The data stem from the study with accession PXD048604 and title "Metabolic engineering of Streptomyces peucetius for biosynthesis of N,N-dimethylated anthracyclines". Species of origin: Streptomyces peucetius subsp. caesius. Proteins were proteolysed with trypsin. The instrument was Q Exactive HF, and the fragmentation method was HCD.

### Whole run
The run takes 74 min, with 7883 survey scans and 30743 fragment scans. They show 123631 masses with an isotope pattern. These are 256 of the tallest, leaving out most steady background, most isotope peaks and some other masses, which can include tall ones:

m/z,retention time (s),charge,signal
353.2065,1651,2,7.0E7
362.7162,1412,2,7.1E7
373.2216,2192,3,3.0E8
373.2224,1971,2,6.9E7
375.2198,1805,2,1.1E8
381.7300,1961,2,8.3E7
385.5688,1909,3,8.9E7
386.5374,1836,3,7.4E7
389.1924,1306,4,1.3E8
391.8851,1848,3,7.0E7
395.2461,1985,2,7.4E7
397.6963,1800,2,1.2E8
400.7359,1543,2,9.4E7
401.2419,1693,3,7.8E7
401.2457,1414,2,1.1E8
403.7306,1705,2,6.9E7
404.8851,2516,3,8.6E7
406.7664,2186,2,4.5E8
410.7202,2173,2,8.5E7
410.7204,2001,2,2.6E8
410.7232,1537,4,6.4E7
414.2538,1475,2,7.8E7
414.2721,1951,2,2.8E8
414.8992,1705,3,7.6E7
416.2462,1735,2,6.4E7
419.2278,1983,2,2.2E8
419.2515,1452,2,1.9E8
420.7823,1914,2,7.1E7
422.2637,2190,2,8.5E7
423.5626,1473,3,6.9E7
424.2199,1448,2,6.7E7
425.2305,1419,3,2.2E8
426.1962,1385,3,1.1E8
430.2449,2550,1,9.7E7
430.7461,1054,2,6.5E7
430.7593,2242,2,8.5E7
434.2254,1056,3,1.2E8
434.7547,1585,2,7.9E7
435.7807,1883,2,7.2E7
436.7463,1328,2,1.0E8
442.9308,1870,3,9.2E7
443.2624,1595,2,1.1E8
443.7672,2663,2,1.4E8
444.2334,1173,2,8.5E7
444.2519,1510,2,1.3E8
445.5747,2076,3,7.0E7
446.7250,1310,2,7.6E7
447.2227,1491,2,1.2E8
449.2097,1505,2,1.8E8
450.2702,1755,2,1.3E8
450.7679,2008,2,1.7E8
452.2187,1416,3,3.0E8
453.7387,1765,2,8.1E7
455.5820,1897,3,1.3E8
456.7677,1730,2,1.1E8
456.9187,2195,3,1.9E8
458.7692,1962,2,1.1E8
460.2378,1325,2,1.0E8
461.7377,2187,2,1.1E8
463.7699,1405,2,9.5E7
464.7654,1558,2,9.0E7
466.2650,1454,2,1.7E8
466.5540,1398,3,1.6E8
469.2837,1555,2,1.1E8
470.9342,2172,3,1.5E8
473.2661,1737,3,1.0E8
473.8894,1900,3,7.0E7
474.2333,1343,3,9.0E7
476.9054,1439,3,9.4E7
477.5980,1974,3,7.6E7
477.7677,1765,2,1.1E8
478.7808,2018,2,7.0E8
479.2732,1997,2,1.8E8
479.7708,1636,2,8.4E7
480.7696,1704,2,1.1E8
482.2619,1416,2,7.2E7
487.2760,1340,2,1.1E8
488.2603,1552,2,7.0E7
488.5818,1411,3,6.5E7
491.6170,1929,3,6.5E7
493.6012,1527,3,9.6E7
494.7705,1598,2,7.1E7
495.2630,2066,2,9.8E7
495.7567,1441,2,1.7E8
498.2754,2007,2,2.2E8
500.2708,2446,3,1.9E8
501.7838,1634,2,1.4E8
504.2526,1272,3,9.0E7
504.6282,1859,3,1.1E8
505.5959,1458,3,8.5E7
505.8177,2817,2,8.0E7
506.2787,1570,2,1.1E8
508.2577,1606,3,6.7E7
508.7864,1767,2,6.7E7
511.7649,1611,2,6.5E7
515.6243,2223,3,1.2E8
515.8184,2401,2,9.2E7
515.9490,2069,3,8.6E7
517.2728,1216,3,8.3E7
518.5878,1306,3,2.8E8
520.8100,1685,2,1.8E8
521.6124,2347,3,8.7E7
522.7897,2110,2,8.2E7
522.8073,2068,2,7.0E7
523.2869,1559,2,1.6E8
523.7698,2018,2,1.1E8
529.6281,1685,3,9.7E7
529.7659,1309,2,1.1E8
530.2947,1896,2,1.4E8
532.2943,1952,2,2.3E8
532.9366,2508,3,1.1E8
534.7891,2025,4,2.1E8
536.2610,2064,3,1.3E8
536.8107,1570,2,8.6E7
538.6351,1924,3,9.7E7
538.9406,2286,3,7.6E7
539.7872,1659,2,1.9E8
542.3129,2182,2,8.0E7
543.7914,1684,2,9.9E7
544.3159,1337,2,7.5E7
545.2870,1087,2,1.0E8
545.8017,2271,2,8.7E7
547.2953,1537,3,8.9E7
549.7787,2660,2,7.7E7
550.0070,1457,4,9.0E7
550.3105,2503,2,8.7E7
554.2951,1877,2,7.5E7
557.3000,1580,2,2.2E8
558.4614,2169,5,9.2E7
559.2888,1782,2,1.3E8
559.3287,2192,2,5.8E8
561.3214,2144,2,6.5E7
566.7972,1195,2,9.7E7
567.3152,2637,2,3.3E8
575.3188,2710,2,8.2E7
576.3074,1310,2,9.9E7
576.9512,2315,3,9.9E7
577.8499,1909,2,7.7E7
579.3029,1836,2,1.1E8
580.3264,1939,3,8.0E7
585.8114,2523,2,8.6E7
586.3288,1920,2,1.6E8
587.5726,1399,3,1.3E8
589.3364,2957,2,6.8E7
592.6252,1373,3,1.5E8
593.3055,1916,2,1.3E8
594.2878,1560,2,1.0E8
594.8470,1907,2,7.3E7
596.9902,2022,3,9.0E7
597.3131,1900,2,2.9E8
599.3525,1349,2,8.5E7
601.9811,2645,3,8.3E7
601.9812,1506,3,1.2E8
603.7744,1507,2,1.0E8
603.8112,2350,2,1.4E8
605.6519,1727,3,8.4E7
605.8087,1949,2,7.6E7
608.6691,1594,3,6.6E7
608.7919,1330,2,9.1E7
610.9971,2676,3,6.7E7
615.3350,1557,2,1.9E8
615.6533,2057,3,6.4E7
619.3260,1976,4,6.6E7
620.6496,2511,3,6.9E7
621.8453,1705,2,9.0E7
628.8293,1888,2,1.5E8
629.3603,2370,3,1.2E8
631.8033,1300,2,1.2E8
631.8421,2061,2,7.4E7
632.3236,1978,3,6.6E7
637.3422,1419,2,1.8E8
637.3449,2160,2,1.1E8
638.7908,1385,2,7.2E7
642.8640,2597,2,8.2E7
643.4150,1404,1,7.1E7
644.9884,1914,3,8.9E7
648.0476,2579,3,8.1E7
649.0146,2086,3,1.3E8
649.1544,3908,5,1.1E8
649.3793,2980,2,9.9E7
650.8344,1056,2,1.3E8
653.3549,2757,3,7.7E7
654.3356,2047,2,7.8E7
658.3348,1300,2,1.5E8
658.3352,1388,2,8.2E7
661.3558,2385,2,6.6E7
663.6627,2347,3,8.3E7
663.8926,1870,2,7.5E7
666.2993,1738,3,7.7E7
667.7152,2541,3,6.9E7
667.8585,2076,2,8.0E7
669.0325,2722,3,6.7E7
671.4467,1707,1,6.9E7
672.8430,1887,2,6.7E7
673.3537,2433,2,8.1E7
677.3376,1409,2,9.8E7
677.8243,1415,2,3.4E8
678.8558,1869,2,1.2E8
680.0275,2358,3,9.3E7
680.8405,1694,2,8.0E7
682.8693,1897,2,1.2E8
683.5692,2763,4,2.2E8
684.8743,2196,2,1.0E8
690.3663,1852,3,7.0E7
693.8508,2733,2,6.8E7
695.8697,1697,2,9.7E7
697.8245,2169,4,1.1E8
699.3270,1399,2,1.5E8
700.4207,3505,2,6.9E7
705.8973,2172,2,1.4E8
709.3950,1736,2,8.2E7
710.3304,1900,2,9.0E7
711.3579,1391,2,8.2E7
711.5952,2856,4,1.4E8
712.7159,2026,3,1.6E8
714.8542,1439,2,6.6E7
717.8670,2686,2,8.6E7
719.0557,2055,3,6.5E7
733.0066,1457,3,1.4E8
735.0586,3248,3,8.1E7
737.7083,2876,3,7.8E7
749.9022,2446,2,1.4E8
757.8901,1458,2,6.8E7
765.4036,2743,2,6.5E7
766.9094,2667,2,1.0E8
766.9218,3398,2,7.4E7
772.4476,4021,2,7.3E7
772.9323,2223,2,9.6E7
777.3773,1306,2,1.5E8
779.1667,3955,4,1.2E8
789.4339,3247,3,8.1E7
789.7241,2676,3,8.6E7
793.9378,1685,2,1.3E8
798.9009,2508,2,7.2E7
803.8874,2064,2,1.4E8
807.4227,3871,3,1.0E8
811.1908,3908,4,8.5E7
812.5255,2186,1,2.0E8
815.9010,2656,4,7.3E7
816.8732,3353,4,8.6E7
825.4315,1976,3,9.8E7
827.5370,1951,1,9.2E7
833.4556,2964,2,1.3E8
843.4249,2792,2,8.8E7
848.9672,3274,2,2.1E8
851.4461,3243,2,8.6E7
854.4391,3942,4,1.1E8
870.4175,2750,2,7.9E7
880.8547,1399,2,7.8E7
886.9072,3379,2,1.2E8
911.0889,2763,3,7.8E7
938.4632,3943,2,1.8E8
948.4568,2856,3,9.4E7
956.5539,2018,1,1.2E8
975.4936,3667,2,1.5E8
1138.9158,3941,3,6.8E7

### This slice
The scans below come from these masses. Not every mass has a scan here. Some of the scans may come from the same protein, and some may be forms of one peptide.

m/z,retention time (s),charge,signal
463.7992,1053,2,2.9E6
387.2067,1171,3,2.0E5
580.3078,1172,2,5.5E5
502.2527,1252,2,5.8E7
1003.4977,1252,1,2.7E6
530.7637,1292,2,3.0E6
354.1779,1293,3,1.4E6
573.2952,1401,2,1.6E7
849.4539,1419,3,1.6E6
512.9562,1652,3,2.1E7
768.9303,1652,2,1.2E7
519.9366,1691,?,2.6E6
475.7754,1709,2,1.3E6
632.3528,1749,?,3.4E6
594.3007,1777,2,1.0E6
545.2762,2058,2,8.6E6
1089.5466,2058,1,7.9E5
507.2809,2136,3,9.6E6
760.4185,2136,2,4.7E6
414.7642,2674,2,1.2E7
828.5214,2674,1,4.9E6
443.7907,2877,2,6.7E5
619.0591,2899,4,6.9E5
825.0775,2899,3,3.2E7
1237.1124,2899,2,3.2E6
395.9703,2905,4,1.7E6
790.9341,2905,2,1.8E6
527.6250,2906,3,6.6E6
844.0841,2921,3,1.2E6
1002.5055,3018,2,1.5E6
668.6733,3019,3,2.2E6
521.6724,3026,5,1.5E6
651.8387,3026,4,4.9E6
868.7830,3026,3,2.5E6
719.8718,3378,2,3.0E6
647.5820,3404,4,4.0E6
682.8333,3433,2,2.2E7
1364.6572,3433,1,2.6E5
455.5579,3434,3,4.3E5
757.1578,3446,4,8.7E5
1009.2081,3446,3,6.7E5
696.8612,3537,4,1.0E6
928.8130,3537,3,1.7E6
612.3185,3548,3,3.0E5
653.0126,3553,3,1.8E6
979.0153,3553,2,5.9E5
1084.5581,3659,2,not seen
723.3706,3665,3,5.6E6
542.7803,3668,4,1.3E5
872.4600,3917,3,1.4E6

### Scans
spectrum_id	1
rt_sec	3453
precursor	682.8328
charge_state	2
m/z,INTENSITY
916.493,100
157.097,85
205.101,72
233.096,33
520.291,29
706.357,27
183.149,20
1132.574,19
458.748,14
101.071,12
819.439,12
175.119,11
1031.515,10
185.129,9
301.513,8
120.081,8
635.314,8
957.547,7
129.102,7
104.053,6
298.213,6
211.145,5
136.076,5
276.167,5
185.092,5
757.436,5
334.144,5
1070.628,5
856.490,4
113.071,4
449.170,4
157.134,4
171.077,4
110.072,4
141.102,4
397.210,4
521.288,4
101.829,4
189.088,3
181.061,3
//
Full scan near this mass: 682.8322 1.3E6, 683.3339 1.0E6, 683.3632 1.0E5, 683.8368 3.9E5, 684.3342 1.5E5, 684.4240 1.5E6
Shortlist: {"TMTDPIADMLTR": "99%"}
From: Small ribosomal subunit protein uS8 (rpsH, A0ABY6IA48)
Assignments:
104.053,imm(M)
157.134,int(IA-CO)
175.119,y1
183.149,int(PI-CO)
185.129,int(IA)
205.101,a2
211.145,int(PI)
233.096,b2
276.167,y2
334.144,b3
397.210,int(DPIA)
449.170,b4
458.748,y8(2+)
520.291,y4
635.314,y5
706.357,y6
819.439,y7
916.493,y8
1031.515,y9
1132.574,y10

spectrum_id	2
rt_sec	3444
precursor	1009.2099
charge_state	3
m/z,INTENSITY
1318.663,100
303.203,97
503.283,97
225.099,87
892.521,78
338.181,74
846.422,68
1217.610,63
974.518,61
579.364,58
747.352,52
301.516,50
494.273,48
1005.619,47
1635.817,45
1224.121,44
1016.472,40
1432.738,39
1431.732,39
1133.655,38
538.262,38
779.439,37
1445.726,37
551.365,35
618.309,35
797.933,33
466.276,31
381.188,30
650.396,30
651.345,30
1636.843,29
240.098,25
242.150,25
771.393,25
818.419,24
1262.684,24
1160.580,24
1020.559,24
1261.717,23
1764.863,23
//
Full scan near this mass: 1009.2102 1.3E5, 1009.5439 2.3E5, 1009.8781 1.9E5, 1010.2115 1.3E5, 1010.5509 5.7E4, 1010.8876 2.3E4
Shortlist: {"IKSHIAEILQQEGFITGWKVEDAEVGK": "99%"}
From: Small ribosomal subunit protein uS8 (rpsH, A0ABY6IA48)
Assignments:
225.099,int(SH)
242.150,int(LQ)
303.203,y3
338.181,int(SHI)
466.276,b4
503.283,y5
551.365,a5
579.364,b5
618.309,y6
650.396,b6
747.352,y7
779.439,b7
797.933,b14(2+)
818.419,y15(2+)
846.422,y8
892.521,b8
974.518,y9
1005.619,b9
1133.655,b10
1160.580,y10
1217.610,y11
1224.121,y22(2+)
1261.717,b11
1318.663,y12
1431.732,y13
1432.738,y13+i
1635.817,y15
1764.863,y16

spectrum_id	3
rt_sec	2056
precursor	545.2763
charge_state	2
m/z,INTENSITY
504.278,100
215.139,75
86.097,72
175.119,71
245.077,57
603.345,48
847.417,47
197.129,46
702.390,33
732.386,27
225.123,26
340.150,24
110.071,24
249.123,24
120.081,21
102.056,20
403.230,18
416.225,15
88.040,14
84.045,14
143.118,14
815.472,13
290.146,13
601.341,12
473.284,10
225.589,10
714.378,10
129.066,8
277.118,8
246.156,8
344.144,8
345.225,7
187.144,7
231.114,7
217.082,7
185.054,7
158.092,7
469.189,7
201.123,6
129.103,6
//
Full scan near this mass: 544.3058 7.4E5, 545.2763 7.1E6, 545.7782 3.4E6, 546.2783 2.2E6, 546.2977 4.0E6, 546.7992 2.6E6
Shortlist: {"ELDEVTLDR": "99%"}
Assignments:
84.045,imm(E-H2O)
86.097,imm(L/I)
88.040,imm(D)
102.056,a1
158.092,y1-NH3
175.119,y1
201.123,int(VT)
215.139,a2
217.082,int(DE-CO)
225.123,b2-H2O
245.077,int(DE)
290.146,y2
340.150,b3-H2O
344.144,int(DEV)
403.230,y3
469.189,b4-H2O
504.278,y4
603.345,y5
714.378,y6-H2O
732.386,y6
847.417,y7

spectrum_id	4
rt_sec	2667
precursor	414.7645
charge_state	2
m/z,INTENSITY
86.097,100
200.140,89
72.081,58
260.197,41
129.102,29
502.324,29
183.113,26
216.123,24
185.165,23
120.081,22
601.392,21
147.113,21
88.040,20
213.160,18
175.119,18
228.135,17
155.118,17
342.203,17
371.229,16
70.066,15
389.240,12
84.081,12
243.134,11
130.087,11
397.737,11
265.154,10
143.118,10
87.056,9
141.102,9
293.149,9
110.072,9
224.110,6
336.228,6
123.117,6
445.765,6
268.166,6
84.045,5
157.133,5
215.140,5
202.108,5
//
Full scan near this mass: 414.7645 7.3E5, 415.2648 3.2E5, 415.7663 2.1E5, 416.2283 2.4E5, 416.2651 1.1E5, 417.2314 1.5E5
Shortlist: {"NLVLELK": "99%"}
From: Small ribosomal subunit protein uS8 (rpsH, A0ABY6IA48)
Assignments:
72.081,imm(V)
84.045,imm(E-H2O)
84.081,imm(K-NH3)
86.097,imm(L/I)
87.056,a1
129.102,y1-H2O
130.087,y1-NH3
147.113,y1
185.165,int(LV-CO)
200.140,a2
213.160,int(LV)
215.140,int(LE-CO)
228.135,b2
243.134,int(LE)
260.197,y2
342.203,int(VLE)
371.229,y3-H2O
389.240,y3
502.324,y4
601.392,y5

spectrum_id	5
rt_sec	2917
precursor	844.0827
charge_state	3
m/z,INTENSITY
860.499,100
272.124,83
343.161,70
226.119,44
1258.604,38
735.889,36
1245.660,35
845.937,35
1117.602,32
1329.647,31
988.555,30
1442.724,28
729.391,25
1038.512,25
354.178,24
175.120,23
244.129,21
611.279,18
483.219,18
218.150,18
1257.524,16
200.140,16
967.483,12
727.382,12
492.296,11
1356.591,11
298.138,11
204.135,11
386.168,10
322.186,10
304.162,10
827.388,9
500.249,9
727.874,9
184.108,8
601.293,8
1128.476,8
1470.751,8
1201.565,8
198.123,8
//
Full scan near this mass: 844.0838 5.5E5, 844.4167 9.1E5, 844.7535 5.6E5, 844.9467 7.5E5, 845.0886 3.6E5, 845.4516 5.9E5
Shortlist: {"(cam)-VDALTTDDSILAGYASQEQYKGK": "35%"}
Assignments:
204.135,y2
244.129,a2
272.124,b2
343.161,b3
386.168,int(QEQ)
601.293,y10(2+)
967.483,y8
1038.512,y9
1201.565,y10
1258.604,y11
1329.647,b13
1442.724,y13

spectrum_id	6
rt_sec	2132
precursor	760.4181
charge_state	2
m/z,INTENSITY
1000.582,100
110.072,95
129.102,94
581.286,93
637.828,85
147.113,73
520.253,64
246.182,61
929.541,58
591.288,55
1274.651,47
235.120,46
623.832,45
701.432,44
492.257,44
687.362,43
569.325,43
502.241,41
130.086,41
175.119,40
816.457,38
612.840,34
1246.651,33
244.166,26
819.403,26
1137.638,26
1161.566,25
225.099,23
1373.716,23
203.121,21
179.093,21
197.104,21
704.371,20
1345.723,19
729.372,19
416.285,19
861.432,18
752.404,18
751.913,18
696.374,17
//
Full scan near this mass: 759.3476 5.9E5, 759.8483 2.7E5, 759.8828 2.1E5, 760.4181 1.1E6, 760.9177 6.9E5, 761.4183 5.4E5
Shortlist: {"(pyro)-QAISHAIDREGIVK": "99%"}
Assignments:
110.072,imm(H)
129.102,y1-H2O
130.086,y1-NH3
147.113,y1
197.104,int(SH-CO)
225.099,int(SH)
246.182,y2
416.285,y4
492.257,a5
502.241,b5-H2O
520.253,b5
569.325,y10(2+)
581.286,b11(2+)
591.288,b6
612.840,y11(2+)
637.828,b12(2+)
687.362,b13(2+)
701.432,y6
704.371,b7
816.457,y7
819.403,b8
929.541,y8
1000.582,y9
1137.638,y10
1161.566,b11
1246.651,a12
1274.651,b12
1345.723,a13
1373.716,b13

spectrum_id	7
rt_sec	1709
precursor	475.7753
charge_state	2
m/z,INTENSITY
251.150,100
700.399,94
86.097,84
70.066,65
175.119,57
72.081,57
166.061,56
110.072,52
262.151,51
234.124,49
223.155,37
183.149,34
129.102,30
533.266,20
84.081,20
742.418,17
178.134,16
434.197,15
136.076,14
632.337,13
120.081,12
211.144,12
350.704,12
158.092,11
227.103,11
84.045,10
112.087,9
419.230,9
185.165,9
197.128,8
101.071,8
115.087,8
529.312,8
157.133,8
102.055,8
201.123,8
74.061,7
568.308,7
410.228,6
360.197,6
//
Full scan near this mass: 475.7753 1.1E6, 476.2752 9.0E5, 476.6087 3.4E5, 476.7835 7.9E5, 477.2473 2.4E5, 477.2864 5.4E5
Shortlist: {"LHPEVSLR": "45%"}
From: Aminoglycoside phosphotransferase family protein (OGH68_26940, A0ABY6ICL9), if the peptide is right
Assignments:
70.066,imm(P)
72.081,imm(V)
84.045,imm(E-H2O)
86.097,imm(L/I)
102.055,imm(E)
110.072,imm(H)
112.087,imm(R-NH3)
158.092,y1-NH3
175.119,y1
201.123,int(SL)
223.155,a2
227.103,int(PE)
251.150,b2
350.704,y6(2+)
410.228,y7-H2O(2+)
419.230,y7(2+)
700.399,y6

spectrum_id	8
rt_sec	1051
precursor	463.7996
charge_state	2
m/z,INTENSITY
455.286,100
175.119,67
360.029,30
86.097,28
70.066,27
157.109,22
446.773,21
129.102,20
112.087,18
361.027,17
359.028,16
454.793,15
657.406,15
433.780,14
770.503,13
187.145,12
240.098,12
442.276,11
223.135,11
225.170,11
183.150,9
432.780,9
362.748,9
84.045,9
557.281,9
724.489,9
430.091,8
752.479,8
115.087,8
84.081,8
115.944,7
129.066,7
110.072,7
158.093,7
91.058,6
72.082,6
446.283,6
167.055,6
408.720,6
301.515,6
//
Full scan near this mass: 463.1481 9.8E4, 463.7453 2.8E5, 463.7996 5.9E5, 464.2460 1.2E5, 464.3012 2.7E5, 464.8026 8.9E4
Shortlist: {"RISKPGLR": "98%"}
From: Small ribosomal subunit protein uS8 (rpsH, A0ABY6IA48)
Assignments:
70.066,imm(P)
84.081,imm(K-NH3)
86.097,imm(L/I)
112.087,imm(R-NH3)
157.109,y1-H2O
158.093,y1-NH3
175.119,y1
442.276,y4
454.793,parent-H2O(2+)
455.286,parent-NH3(2+)
657.406,y6
724.489,a7
752.479,b7

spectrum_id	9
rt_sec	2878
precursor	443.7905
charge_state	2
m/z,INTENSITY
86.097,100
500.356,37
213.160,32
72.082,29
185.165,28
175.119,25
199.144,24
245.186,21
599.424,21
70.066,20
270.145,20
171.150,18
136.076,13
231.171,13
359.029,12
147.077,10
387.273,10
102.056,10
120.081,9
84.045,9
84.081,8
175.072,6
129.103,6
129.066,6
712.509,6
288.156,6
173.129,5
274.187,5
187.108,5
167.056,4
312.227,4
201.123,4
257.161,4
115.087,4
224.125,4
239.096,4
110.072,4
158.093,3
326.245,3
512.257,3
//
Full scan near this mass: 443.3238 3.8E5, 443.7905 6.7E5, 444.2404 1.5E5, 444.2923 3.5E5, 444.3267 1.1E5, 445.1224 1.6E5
Shortlist: {"SSLVLLVR": "99%"}
From: Aminoglycoside phosphotransferase family protein (OGH68_26940, A0ABY6ICL9)
Assignments:
72.082,imm(V)
86.097,imm(L/I)
147.077,a2
158.093,y1-NH3
173.129,int(SL-CO)
175.072,b2
175.119,y1
185.165,int(LV-CO)
201.123,int(SL)
213.160,int(LV)
257.161,y2-NH3
270.145,b3-H2O
274.187,y2
288.156,b3
326.245,int(LVL)
387.273,y3
500.356,y4
599.424,y5
712.509,y6

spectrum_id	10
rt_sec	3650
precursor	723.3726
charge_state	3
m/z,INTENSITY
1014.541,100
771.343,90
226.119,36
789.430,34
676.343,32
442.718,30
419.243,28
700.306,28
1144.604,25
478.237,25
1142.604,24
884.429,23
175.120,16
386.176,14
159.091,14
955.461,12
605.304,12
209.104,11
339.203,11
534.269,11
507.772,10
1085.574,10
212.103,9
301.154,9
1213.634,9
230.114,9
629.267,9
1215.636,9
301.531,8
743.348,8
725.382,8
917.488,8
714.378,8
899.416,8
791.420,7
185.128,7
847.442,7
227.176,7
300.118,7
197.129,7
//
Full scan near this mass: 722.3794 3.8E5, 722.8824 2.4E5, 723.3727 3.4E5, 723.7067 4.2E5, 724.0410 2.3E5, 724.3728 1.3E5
Shortlist: {"AHYADAAALAAGAPQLAADMLR": "99%"}
Assignments:
175.120,y1
185.128,int(AL)
209.104,b2
226.119,int(PQ)
339.203,int(PQL)
386.176,b8(2+)
419.243,y3
442.718,b9(2+)
478.237,b10(2+)
507.772,y9(2+)
534.269,y4
605.304,y5
629.267,b6
676.343,y6
700.306,b7
743.348,a8
771.343,b8
789.430,y7
884.429,b9
917.488,y8
955.461,b10
1014.541,y9
1085.574,y10
1142.604,y11
1213.634,y12

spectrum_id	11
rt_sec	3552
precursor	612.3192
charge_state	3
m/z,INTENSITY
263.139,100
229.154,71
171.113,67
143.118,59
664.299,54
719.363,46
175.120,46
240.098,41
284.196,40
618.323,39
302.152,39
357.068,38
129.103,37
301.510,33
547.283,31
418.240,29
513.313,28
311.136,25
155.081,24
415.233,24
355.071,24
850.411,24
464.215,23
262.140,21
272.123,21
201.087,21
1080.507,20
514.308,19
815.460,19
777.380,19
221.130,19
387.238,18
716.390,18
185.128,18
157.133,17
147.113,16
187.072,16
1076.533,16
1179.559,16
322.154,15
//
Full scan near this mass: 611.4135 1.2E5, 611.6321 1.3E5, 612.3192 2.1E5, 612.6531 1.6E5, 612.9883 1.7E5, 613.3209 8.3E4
Shortlist: {"AVAPGFIVTEMTAETAAR": "99%"}
Assignments:
143.118,a2
171.113,b2
175.120,y1
302.152,int(PGF)
415.233,int(PGFI)
418.240,y4
547.283,y5
618.323,y6
719.363,y7
850.411,y8
1080.507,y10
1179.559,y11

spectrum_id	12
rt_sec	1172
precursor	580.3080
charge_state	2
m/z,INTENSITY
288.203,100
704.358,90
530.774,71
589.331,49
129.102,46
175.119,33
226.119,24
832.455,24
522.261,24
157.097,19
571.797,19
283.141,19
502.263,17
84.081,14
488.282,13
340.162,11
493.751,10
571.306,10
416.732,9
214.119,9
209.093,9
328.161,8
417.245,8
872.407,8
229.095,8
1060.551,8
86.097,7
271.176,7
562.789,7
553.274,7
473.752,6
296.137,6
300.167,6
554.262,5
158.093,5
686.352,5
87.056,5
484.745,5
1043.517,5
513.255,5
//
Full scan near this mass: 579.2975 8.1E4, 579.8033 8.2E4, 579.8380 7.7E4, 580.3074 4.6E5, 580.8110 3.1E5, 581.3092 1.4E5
Shortlist: {"VGGNKDTAEIR": "99%"}
Assignments:
84.081,imm(K-NH3)
86.097,imm(L/I)
87.056,imm(N)
129.102,a2
157.097,b2
158.093,y1-NH3
175.119,y1
214.119,b3
229.095,int(GGN)
271.176,y2-NH3
288.203,y2
300.167,a4
328.161,b4
416.732,y7(2+)
417.245,y3
473.752,y8(2+)
488.282,y4
493.751,y9-NH3(2+)
502.263,y9(2+)
522.261,y10-NH3(2+)
530.774,y10(2+)
553.274,b6-H2O
554.262,b6-NH3
571.306,parent-H2O(2+)
571.797,parent-NH3(2+)
589.331,y5
686.352,y6-H2O
704.358,y6
832.455,y7
872.407,b9
1043.517,y10-NH3

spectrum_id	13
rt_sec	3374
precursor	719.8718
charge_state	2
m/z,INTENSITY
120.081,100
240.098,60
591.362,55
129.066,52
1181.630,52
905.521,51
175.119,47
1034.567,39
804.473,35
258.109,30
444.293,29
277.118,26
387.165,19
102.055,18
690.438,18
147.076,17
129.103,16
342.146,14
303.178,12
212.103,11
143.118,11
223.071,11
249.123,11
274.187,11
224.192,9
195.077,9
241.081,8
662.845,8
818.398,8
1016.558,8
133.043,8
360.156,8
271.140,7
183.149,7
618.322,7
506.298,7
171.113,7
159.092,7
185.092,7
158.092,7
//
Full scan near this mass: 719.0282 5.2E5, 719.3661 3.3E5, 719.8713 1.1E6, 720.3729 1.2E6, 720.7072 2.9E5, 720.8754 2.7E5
Shortlist: {"EQFETNVFGLVR": "99%"}
Assignments:
102.055,a1
120.081,imm(F)
143.118,int(GL-CO)
158.092,y1-NH3
171.113,int(GL)
175.119,y1
240.098,b2-H2O
241.081,b2-NH3
249.123,int(FE-CO)
258.109,b2
274.187,y2
277.118,int(FE)
387.165,b3-H2O
444.293,y4
591.362,y5
804.473,y7
905.521,y8
1016.558,y9-H2O
1034.567,y9
1181.630,y10

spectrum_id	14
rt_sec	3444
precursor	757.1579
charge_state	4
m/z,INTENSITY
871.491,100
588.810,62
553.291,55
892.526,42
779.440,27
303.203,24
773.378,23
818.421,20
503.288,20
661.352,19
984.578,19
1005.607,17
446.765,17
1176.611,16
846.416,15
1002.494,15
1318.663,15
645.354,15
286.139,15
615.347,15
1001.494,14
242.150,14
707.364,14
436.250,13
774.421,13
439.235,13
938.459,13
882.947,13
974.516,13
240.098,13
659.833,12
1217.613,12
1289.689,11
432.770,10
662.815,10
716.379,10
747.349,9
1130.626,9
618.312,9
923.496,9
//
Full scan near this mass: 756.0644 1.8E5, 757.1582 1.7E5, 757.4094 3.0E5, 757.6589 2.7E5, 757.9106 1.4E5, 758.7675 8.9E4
The same neutral mass as scan 2, at another charge and at about the same time. Recurring here: scan 2's y5, y6, y7, y8, y9, y11, y12 and y15(2+).
Shortlist: {"IKSHIAEILQQEGFITGWKVEDAEVGK": "99%"}
From: Small ribosomal subunit protein uS8 (rpsH, A0ABY6IA48)
Assignments:
242.150,int(LQ)
286.139,int(EVG)
303.203,y3
446.765,b8(2+)
503.288,y5
618.312,y6
659.833,y12(2+)
707.364,y13-H2O(2+)
716.379,y13(2+)
747.349,y7
779.440,b7
818.421,y15(2+)
846.416,y8
882.947,y16(2+)
892.526,b8
938.459,y17-NH3(2+)
974.516,y9
1002.494,y18-NH3(2+)
1005.607,b9
1217.613,y11
1318.663,y12

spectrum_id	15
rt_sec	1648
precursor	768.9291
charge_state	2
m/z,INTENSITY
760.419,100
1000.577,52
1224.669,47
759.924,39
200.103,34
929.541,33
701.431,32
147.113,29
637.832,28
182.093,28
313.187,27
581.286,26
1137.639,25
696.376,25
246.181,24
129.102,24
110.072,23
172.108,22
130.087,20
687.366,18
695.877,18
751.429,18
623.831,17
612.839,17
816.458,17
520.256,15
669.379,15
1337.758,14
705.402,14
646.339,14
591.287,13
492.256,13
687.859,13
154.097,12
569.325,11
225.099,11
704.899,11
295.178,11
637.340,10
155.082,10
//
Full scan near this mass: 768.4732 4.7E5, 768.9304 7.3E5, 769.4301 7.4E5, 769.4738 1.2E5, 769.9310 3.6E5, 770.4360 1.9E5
Relative to scan 6, this peptide measures about 17.02 Da heavier. Recurring here: scan 6's y2, y6, y7, y8, y9, y10, y10(2+) and y11(2+). Moved by the same mass, divided by the ion's charge: that scan's b12(2+) to 646.339, b13(2+) to 695.877.
Shortlist: {"QAISHAIDREGIVK": "99%"}
Assignments:
110.072,imm(H)
129.102,y1-H2O
130.087,y1-NH3
147.113,y1
172.108,a2
182.093,b2-H2O
200.103,b2
225.099,int(SH)
246.181,y2
295.178,b3-H2O
313.187,b3
520.256,b5-NH3
569.325,y10(2+)
581.286,b11-NH3(2+)
591.287,b6-NH3
612.839,y11(2+)
637.340,b12-H2O(2+)
637.832,b12-NH3(2+)
646.339,b12(2+)
669.379,y12(2+)
687.366,b13-NH3(2+)
695.877,b13(2+)
696.376,b13(2+)+i
701.431,y6
704.899,y13(2+)
705.402,y13(2+)+i
759.924,parent-H2O(2+)
760.419,parent-NH3(2+)
816.458,y7
929.541,y8
1000.577,y9
1137.639,y10
1224.669,y11
1337.758,y12

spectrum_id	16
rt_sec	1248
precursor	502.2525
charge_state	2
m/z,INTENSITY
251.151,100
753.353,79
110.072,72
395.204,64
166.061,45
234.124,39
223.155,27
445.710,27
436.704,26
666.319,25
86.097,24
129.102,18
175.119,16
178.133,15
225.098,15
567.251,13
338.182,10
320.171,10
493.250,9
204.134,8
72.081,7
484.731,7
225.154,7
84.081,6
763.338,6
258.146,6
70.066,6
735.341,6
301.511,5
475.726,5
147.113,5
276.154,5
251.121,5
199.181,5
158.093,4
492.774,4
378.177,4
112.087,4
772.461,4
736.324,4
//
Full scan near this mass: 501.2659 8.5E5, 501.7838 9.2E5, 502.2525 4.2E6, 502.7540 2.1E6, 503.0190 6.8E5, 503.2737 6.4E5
Shortlist: {"LHSVGDYGR": "99%"}
Assignments:
72.081,imm(V)
86.097,imm(L/I)
110.072,imm(H)
112.087,imm(R-NH3)
158.093,y1-NH3
175.119,y1
223.155,a2
225.098,int(HS)
251.151,b2
320.171,b3-H2O
338.182,b3
378.177,y3-NH3
395.204,y3
436.704,y8-H2O(2+)
445.710,y8(2+)
493.250,parent-H2O(2+)
567.251,y5
666.319,y6
735.341,y7-H2O
736.324,y7-NH3
753.353,y7

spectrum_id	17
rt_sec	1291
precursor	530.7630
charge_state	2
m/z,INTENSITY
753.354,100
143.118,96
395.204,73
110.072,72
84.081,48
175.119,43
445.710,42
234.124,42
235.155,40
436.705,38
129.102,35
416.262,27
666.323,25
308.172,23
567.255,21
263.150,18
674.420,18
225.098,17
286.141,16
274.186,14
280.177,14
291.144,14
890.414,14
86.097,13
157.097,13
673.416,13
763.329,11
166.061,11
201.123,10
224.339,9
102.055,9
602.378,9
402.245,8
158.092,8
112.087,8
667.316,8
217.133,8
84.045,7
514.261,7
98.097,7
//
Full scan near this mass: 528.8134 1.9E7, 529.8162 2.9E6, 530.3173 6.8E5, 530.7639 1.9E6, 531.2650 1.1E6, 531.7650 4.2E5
Relative to scan 16, this peptide measures about 57.02 Da heavier. The peaks in common include scan 16's y1, y5, y7 and y8(2+). Moved by the same mass: that scan's b2 to 308.172, b3 to 395.204.
Shortlist: {"(cam)-LHSVGDYGR": "80%"}
Assignments:
86.097,imm(L/I)
110.072,imm(H)
112.087,imm(R-NH3)
129.102,int(VG-CO)
143.118,a1
157.097,int(VG)
158.092,y1-NH3
175.119,y1
225.098,int(HS)
280.177,a2
308.172,b2
395.204,b3
436.705,y8-H2O(2+)
445.710,y8(2+)
567.255,y5
666.323,b6
753.354,y7
890.414,y8

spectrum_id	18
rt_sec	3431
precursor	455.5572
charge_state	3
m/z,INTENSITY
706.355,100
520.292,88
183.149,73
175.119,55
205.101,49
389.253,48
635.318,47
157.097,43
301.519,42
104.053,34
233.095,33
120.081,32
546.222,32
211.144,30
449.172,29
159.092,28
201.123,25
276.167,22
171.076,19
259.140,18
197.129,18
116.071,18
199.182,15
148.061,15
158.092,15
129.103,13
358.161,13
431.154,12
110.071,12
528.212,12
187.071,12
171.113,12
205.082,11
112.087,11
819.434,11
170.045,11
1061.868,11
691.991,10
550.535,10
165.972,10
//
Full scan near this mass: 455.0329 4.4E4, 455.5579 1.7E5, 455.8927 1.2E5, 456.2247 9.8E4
The same neutral mass as scan 1, in a different charge state and at about the same time. Shared peaks include that scan's b2, b4, y1, y2, y4, y5, y6 and y7.
Shortlist: {"TMTDPIADMLTR": "99%"}
From: Small ribosomal subunit protein uS8 (rpsH, A0ABY6IA48)
Assignments:
104.053,imm(M)
112.087,imm(R-NH3)
158.092,y1-NH3
175.119,y1
183.149,int(PI-CO)
187.071,int(AD)
205.101,a2
211.144,int(PI)
233.095,b2
259.140,y2-NH3
276.167,y2
389.253,y3
449.172,b4
520.292,y4
528.212,b5-H2O
546.222,b5
635.318,y5
706.355,y6
819.434,y7

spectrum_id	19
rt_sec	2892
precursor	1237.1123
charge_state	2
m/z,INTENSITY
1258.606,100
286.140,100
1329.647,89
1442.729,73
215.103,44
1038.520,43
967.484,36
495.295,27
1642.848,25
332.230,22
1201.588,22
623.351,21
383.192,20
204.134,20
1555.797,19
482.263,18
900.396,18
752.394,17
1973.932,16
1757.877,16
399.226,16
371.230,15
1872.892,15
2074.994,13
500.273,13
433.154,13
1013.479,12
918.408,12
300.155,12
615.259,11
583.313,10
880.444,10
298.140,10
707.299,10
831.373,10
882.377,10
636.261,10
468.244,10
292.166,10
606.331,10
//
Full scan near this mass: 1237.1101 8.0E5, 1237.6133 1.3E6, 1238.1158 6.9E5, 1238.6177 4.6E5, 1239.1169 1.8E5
Shortlist: {"VDALTTDDSILAGYASQEQYKGK": "99%"}
Assignments:
204.134,y2
215.103,b2
286.140,b3
292.166,int(YK)
300.155,int(DAL)
332.230,y3
371.230,a4
399.226,b4
433.154,int(TTDD)
482.263,b5-H2O
495.295,y4
500.273,b5
583.313,b6-H2O
606.331,y5-NH3
623.351,y5
752.394,y6
831.373,b8
880.444,y7
900.396,b9-H2O
918.408,b9
967.484,y8
1013.479,b10-H2O
1038.520,y9
1201.588,y10
1258.606,y11
1329.647,y12
1442.729,y13
1555.797,y14
1642.848,y15
1757.877,y16
1872.892,y17
1973.932,y18
2074.994,y19

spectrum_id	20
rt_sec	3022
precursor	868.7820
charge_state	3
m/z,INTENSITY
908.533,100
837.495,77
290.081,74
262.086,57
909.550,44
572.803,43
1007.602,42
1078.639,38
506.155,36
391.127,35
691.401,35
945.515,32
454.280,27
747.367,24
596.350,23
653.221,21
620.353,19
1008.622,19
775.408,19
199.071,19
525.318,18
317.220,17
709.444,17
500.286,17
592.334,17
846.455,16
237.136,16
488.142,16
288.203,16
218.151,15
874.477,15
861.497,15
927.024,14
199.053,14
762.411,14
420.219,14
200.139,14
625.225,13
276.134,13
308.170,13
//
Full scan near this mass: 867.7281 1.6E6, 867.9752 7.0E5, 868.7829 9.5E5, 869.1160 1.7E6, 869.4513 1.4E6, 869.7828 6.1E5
Shortlist: {"C(cam)ETDFVAKGDKFQAVAGALAAHVAK": "99%"}
Assignments:
200.139,y2-H2O
218.151,y2
237.136,int(HV)
262.086,a2
276.134,int(FQ)
290.081,b2
308.170,int(AHV)
317.220,y3
391.127,b3
454.280,y4
488.142,b4-H2O
506.155,b4
525.318,y5
596.350,y6
653.221,b5
709.444,y7
837.495,y9
908.533,y10
927.024,y19(2+)
1007.602,y11
1078.639,y12

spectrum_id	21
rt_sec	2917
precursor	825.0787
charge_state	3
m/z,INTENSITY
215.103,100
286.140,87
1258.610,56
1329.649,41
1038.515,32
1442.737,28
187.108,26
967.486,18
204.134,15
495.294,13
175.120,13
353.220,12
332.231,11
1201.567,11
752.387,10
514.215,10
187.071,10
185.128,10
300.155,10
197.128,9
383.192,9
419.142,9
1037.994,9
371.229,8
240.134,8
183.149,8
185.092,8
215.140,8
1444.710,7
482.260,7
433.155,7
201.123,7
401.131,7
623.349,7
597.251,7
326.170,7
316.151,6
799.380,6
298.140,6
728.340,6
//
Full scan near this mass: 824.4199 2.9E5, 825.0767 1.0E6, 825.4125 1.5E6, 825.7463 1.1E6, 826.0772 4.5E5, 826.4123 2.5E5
The same neutral mass as scan 19, at another charge and at about the same time. Recurring here: scan 19's y5, y6, y8, y9, y10, y11, y12 and y13.
Shortlist: {"VDALTTDDSILAGYASQEQYKGK": "99%"}
Assignments:
185.128,int(AL)
187.071,int(DA)
187.108,a2
197.128,int(LT-H2O)
201.123,int(SI)
204.134,y2
215.103,b2
215.140,int(LT)
286.140,b3
298.140,int(DSI-H2O)
300.155,int(DAL)
316.151,int(DSI)
332.231,y3
419.142,int(TDDS)
433.155,int(TTDD)
482.260,b5-H2O
495.294,y4
623.349,y5
752.387,y6
967.486,y8
1037.994,y19(2+)
1038.515,y9
1201.567,y10
1258.610,y11
1329.649,y12
1442.737,y13

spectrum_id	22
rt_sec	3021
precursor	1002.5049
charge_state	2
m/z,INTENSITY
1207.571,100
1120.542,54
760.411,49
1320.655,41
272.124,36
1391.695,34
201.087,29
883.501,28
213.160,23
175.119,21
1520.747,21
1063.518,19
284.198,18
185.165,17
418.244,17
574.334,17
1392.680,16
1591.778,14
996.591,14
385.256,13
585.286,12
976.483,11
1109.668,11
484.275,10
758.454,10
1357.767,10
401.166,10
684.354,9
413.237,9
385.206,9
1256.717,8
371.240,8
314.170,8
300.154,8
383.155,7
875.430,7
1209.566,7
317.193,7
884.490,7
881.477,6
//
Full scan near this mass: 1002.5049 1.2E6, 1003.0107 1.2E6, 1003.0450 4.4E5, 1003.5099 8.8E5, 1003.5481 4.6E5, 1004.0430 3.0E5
Shortlist: {"LVAEAEALSGSTDWGVTAAR": "99%"}
Assignments:
175.119,y1
185.165,a2
201.087,int(AE)
213.160,b2
272.124,int(AEA)
284.198,b3
300.154,int(VAE)
314.170,int(EAL)
317.193,y3
385.206,int(AEAL)
401.166,int(AEAE)
413.237,b4
418.244,y4
484.275,b5
574.334,y6
684.354,b7
760.411,y7
875.430,y8
976.483,y9
1063.518,y10
1120.542,y11
1207.571,y12
1320.655,y13
1391.695,y14
1520.747,y15
1591.778,y16

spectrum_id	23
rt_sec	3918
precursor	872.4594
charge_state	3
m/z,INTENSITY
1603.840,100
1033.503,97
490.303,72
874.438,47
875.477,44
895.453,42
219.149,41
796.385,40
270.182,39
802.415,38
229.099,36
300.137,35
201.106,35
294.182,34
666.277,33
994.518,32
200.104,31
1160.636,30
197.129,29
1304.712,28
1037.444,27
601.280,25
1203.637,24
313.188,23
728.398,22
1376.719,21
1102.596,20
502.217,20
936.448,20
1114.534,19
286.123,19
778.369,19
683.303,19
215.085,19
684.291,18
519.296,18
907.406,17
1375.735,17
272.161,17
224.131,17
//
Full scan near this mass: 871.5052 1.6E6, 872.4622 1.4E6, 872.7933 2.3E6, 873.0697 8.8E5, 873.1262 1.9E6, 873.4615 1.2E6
Shortlist: {"QALDDTGLVVPMATTNLFTHPVFK": "99%"}
Assignments:
197.129,y3(2+)
200.104,b2
201.106,int(PM-CO)
229.099,int(PM)
270.182,int(GLV)
272.161,int(TGL)
294.182,y2
300.137,int(PMA)
313.188,b3
490.303,y4
683.303,b7-H2O
684.291,b7-NH3
728.398,y6
796.385,b8-H2O
802.415,y14(2+)
875.477,y7
895.453,b9-H2O
994.518,b10-H2O
1102.596,y9
1203.637,y10
1304.712,y11
1375.735,y12
1603.840,y14

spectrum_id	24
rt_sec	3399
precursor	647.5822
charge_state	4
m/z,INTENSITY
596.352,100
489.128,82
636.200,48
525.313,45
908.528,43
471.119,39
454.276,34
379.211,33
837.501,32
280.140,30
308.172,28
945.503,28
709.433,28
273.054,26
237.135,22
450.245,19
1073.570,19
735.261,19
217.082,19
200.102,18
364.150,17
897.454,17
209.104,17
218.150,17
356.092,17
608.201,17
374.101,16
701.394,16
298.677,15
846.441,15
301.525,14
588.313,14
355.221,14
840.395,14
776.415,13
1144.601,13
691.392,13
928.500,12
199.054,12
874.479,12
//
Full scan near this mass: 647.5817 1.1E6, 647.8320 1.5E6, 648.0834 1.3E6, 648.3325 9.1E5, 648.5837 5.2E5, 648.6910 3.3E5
Relative to scan 20, this peptide measures about 17.02 Da lighter. The peaks in common include scan 20's y2, y4, y5, y6, y7, y9 and y10. Shifted by that mass: scan 20's b2 to 273.054, b3 to 374.101, b4 to 489.128, b5 to 636.200.
Shortlist: {"C(pyrocam)ETDFVAKGDKFQAVAGALAAHVAK": "75%"}
Assignments:
200.102,int(QA)
209.104,int(AH)
217.082,int(TD)
218.150,y2
237.135,int(HV)
273.054,b2
280.140,int(AAH)
298.677,y6(2+)
308.172,int(AHV)
355.221,y7(2+)
356.092,b3-H2O
364.150,int(TDF)
374.101,b3
379.211,int(AAHV)
454.276,y4
471.119,b4-H2O
489.128,b4
525.313,y5
596.352,y6
608.201,a5
636.200,b5
709.433,y7
735.261,b6
837.501,y9
840.395,b15(2+)
908.528,y10

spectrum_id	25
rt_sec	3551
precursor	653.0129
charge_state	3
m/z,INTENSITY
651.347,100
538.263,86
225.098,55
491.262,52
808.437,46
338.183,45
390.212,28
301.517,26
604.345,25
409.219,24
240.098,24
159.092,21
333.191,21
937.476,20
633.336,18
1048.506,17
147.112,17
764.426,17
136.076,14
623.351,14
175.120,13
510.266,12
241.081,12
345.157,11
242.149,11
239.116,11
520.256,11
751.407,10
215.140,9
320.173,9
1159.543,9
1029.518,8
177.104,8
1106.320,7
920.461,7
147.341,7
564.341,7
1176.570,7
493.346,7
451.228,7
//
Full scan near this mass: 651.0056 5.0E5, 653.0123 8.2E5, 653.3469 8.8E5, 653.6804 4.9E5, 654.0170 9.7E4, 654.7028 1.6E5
Shortlist: {"SHIAEILQQEGFITGWK": "99%"}
From: Small ribosomal subunit protein uS8 (rpsH, A0ABY6IA48)
Assignments:
147.112,y1
159.092,imm(W)
215.140,int(IT)
225.098,b2
242.149,int(LQ)
320.173,b3-H2O
333.191,y2
338.183,b3
345.157,int(TGW)
390.212,y3
409.219,b4
451.228,int(HIAE)
491.262,y4
510.266,a5
520.256,b5-H2O
538.263,b5
604.345,y5
623.351,a6
633.336,b6-H2O
651.347,b6
751.407,y6
764.426,b7
808.437,y7
920.461,y8-NH3
937.476,y8
1048.506,y9-NH3
1176.570,y10-NH3

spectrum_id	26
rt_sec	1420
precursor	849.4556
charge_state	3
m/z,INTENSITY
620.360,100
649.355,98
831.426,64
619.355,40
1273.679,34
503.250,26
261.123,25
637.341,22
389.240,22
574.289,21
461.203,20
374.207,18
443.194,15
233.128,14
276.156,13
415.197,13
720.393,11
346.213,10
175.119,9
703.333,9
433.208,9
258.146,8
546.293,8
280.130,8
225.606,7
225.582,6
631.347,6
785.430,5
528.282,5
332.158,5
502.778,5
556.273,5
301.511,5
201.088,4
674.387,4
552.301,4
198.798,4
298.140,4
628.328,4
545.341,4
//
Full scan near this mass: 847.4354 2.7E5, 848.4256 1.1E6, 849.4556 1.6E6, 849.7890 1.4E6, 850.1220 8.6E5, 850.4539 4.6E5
Shortlist: no confident match

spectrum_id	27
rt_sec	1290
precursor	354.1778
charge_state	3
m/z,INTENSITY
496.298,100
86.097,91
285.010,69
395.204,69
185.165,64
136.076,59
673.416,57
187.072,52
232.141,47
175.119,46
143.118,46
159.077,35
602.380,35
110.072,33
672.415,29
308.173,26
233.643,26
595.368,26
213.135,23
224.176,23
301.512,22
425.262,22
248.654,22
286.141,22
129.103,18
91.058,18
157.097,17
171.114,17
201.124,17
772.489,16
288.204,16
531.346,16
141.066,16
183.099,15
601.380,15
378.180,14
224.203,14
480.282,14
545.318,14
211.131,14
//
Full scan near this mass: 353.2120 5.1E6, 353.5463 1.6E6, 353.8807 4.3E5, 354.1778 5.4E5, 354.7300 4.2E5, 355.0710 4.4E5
Relative to scan 16, the neutral mass is about 57.02 Da heavier. Shared peaks include scan 16's y1. Moved by the same mass: scan 16's b2 to 308.173, b3 to 395.204.
Shortlist: {"(cam)-LHSVGDYGR": "70%", "LH(cam)SVGDYGR": "20%"}
Assignments, assuming the first:
86.097,imm(L/I)
110.072,imm(H)
136.076,imm(Y)
143.118,a1
171.114,b1
175.119,y1
232.141,y2
308.173,b2
378.180,y3-NH3
395.204,b3

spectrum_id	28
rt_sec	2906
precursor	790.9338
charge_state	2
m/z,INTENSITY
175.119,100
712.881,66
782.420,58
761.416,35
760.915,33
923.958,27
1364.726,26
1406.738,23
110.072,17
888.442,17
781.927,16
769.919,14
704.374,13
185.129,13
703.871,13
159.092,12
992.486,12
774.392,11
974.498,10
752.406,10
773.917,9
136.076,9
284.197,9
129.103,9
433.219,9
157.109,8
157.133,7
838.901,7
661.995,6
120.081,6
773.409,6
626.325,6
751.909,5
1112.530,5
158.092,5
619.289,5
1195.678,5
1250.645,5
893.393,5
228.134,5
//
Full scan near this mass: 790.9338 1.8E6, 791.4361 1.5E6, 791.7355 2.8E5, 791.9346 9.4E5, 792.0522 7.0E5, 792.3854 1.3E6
Shortlist: {"RFEGELLEYLRR": "99%"}
Assignments:
120.081,imm(F)
136.076,imm(Y)
157.109,y1-H2O
158.092,y1-NH3
175.119,y1
433.219,b3
619.289,b5
703.871,b11(2+)
704.374,y11-NH3(2+)
712.881,y11(2+)
781.927,parent-H2O(2+)
782.420,parent-NH3(2+)
974.498,b8
1250.645,b10
1406.738,b11

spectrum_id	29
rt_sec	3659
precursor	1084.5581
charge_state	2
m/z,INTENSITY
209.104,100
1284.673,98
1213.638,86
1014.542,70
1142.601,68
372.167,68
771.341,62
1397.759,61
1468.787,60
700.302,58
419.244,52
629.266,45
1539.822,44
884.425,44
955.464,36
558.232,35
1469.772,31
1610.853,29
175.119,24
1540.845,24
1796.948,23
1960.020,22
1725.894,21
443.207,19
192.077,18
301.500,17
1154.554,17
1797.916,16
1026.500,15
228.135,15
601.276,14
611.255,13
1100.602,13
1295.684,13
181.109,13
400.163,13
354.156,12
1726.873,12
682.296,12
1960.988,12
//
Same neutral mass as scan 10, in a different charge state and at about the same time. The peaks in common include scan 10's b8, b9, b10, y1, y3, y9, y11 and y12.
Shortlist: {"AHYADAAALAAGAPQLAADMLR": "99%"}
Assignments:
175.119,y1
181.109,a2
209.104,b2
354.156,b3-H2O
372.167,b3
419.244,y3
443.207,b4
558.232,b5
601.276,a6
611.255,b6-H2O
629.266,b6
682.296,b7-H2O
700.302,b7
771.341,b8
884.425,b9
955.464,b10
1014.542,y9
1026.500,b11
1142.601,y11
1154.554,b13
1213.638,y12
1284.673,y13
1397.759,y14
1468.787,y15
1539.822,y16
1610.853,y17
1725.894,y18
1796.948,y19
1960.020,y20

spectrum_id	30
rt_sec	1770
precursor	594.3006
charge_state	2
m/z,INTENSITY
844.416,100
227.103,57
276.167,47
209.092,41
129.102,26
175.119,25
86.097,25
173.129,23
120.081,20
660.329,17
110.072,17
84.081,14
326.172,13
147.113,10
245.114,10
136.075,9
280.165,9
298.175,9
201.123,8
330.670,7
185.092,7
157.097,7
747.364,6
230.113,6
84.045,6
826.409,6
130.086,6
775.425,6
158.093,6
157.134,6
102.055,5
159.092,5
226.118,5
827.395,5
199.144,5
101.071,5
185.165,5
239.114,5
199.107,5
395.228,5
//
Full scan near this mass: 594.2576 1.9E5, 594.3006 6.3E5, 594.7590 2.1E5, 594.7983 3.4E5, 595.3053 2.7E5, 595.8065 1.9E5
Shortlist: {"(ac)-TTVPSPTADTR": "99%"}
From: Uncharacterized protein (OGH68_09380, A0ABY6IHF9)
Assignments:
157.097,int(PS-CO)
158.093,y1-NH3
173.129,int(TV-CO)
175.119,y1
185.092,int(PS)
199.107,int(PT)
201.123,int(TV)
227.103,b2-H2O
245.114,b2
276.167,y2
280.165,int(TVP-H2O)
298.175,int(TVP)
326.172,b3-H2O
330.670,y6(2+)
660.329,y6
747.364,y7
826.409,y8-H2O
827.395,y8-NH3
844.416,y8

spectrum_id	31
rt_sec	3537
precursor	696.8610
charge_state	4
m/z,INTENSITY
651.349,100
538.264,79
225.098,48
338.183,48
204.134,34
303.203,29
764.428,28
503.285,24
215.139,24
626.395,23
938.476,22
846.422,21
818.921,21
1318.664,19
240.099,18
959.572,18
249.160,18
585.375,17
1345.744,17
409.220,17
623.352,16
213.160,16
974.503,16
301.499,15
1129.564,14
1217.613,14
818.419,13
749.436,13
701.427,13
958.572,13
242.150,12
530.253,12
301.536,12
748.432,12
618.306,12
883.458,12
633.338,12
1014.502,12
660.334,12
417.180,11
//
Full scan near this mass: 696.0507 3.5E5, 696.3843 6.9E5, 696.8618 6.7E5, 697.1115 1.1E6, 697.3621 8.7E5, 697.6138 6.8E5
Against scan 14, this peptide measures about 241.19 Da lighter. Shared peaks include that scan's y3, y5, y6, y8, y9, y11, y12 and y15(2+). Shifted by that mass: that scan's b7 to 538.264 (b5 here), b8 to 651.349 (b6 here), b9 to 764.428 (b7 here).
Shortlist: {"SHIAEILQQEGFITGWKVEDAEVGK": "99%"}
From: Small ribosomal subunit protein uS8 (rpsH, A0ABY6IA48)
Assignments:
204.134,y2
215.139,int(IT)
225.098,b2
242.150,int(LQ)
303.203,y3
338.183,b3
409.220,b4
503.285,y5
538.264,b5
618.306,y6
623.352,a6
633.338,b6-H2O
651.349,b6
764.428,b7
818.419,y15(2+)
818.921,y15(2+)+i
846.422,y8
974.503,y9
1217.613,y11
1318.664,y12

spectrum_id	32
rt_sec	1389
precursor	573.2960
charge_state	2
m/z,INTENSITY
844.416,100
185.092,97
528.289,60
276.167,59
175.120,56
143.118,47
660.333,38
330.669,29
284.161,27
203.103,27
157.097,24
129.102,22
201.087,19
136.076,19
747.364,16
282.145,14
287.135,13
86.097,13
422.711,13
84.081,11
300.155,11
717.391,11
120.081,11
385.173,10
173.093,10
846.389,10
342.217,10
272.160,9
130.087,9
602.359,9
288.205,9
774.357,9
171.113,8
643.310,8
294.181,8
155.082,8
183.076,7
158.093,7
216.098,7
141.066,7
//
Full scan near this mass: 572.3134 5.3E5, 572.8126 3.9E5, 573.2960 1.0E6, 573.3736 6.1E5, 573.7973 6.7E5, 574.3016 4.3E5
Relative to scan 30, this peptide measures about 42.01 Da lighter. Recurring here: scan 30's y1, y2, y6, y6(2+), y7 and y8. Shifted by that mass: scan 30's b2 to 203.103.
Shortlist: {"TTVPSPTADTR": "99%"}
From: Uncharacterized protein (OGH68_09380, A0ABY6IHF9)
Assignments:
155.082,int(TA-H2O)
158.093,y1-NH3
173.093,int(TA)
175.120,y1
185.092,b2-H2O
203.103,b2
276.167,y2
282.145,y5(2+)
284.161,b3-H2O
330.669,y6(2+)
385.173,int(PTAD)
422.711,y8(2+)
643.310,y6-NH3
660.333,y6
747.364,y7
844.416,y8

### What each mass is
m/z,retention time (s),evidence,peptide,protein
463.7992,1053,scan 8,RISKPGLR,rpsH
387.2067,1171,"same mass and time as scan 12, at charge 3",VGGNKDTAEIR,-
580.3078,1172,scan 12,VGGNKDTAEIR,-
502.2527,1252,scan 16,LHSVGDYGR,-
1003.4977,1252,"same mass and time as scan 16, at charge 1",LHSVGDYGR,-
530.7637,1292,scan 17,(cam)-LHSVGDYGR (uncertain),-
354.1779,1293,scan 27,(cam)-LHSVGDYGR (site uncertain),-
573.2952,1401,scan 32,TTVPSPTADTR,Uncharacterized protein (A0ABY6IHF9)
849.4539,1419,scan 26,no label,-
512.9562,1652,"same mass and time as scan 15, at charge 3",QAISHAIDREGIVK,-
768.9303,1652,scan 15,QAISHAIDREGIVK,-
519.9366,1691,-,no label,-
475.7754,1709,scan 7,LHPEVSLR (only a guess),"Aminoglycoside phosphotransferase family protein (A0ABY6ICL9), if the peptide is right"
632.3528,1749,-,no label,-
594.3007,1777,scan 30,(ac)-TTVPSPTADTR,Uncharacterized protein (A0ABY6IHF9)
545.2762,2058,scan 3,ELDEVTLDR,-
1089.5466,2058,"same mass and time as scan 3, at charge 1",ELDEVTLDR,-
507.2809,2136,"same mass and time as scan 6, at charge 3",(pyro)-QAISHAIDREGIVK,-
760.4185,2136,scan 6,(pyro)-QAISHAIDREGIVK,-
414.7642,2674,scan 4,NLVLELK,rpsH
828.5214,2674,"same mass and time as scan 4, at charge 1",NLVLELK,rpsH
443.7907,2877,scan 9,SSLVLLVR,Aminoglycoside phosphotransferase family protein (A0ABY6ICL9)
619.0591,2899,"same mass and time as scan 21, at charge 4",VDALTTDDSILAGYASQEQYKGK,-
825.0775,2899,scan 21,VDALTTDDSILAGYASQEQYKGK,-
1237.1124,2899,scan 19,VDALTTDDSILAGYASQEQYKGK,-
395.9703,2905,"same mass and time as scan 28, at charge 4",RFEGELLEYLRR,-
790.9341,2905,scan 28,RFEGELLEYLRR,-
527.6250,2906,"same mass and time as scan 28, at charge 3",RFEGELLEYLRR,-
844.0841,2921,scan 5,(cam)-VDALTTDDSILAGYASQEQYKGK (only a guess),-
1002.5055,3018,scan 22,LVAEAEALSGSTDWGVTAAR,-
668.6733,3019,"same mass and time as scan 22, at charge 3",LVAEAEALSGSTDWGVTAAR,-
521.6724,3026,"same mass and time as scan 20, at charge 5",C(cam)ETDFVAKGDKFQAVAGALAAHVAK,-
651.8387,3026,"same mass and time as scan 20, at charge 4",C(cam)ETDFVAKGDKFQAVAGALAAHVAK,-
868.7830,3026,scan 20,C(cam)ETDFVAKGDKFQAVAGALAAHVAK,-
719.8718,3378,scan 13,EQFETNVFGLVR,-
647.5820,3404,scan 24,C(pyrocam)ETDFVAKGDKFQAVAGALAAHVAK (uncertain),-
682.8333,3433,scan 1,TMTDPIADMLTR,rpsH
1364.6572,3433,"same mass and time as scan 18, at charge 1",TMTDPIADMLTR,rpsH
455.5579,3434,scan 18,TMTDPIADMLTR,rpsH
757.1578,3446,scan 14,IKSHIAEILQQEGFITGWKVEDAEVGK,rpsH
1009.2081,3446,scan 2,IKSHIAEILQQEGFITGWKVEDAEVGK,rpsH
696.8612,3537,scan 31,SHIAEILQQEGFITGWKVEDAEVGK,rpsH
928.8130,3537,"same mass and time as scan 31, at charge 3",SHIAEILQQEGFITGWKVEDAEVGK,rpsH
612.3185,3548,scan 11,AVAPGFIVTEMTAETAAR,-
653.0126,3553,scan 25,SHIAEILQQEGFITGWK,rpsH
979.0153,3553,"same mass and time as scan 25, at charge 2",SHIAEILQQEGFITGWK,rpsH
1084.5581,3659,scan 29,AHYADAAALAAGAPQLAADMLR,-
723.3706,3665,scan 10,AHYADAAALAAGAPQLAADMLR,-
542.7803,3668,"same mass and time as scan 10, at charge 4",AHYADAAALAAGAPQLAADMLR,-
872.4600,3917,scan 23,QALDDTGLVVPMATTNLFTHPVFK,-

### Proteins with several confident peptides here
- Scans 1, 2, 4, 8, 14, 18, 25 and 31: 6 peptides of Small ribosomal subunit protein uS8 (rpsH, A0ABY6IA48). These scans cover residues 2-13, 32-65 and 79-86 of its 132 residues.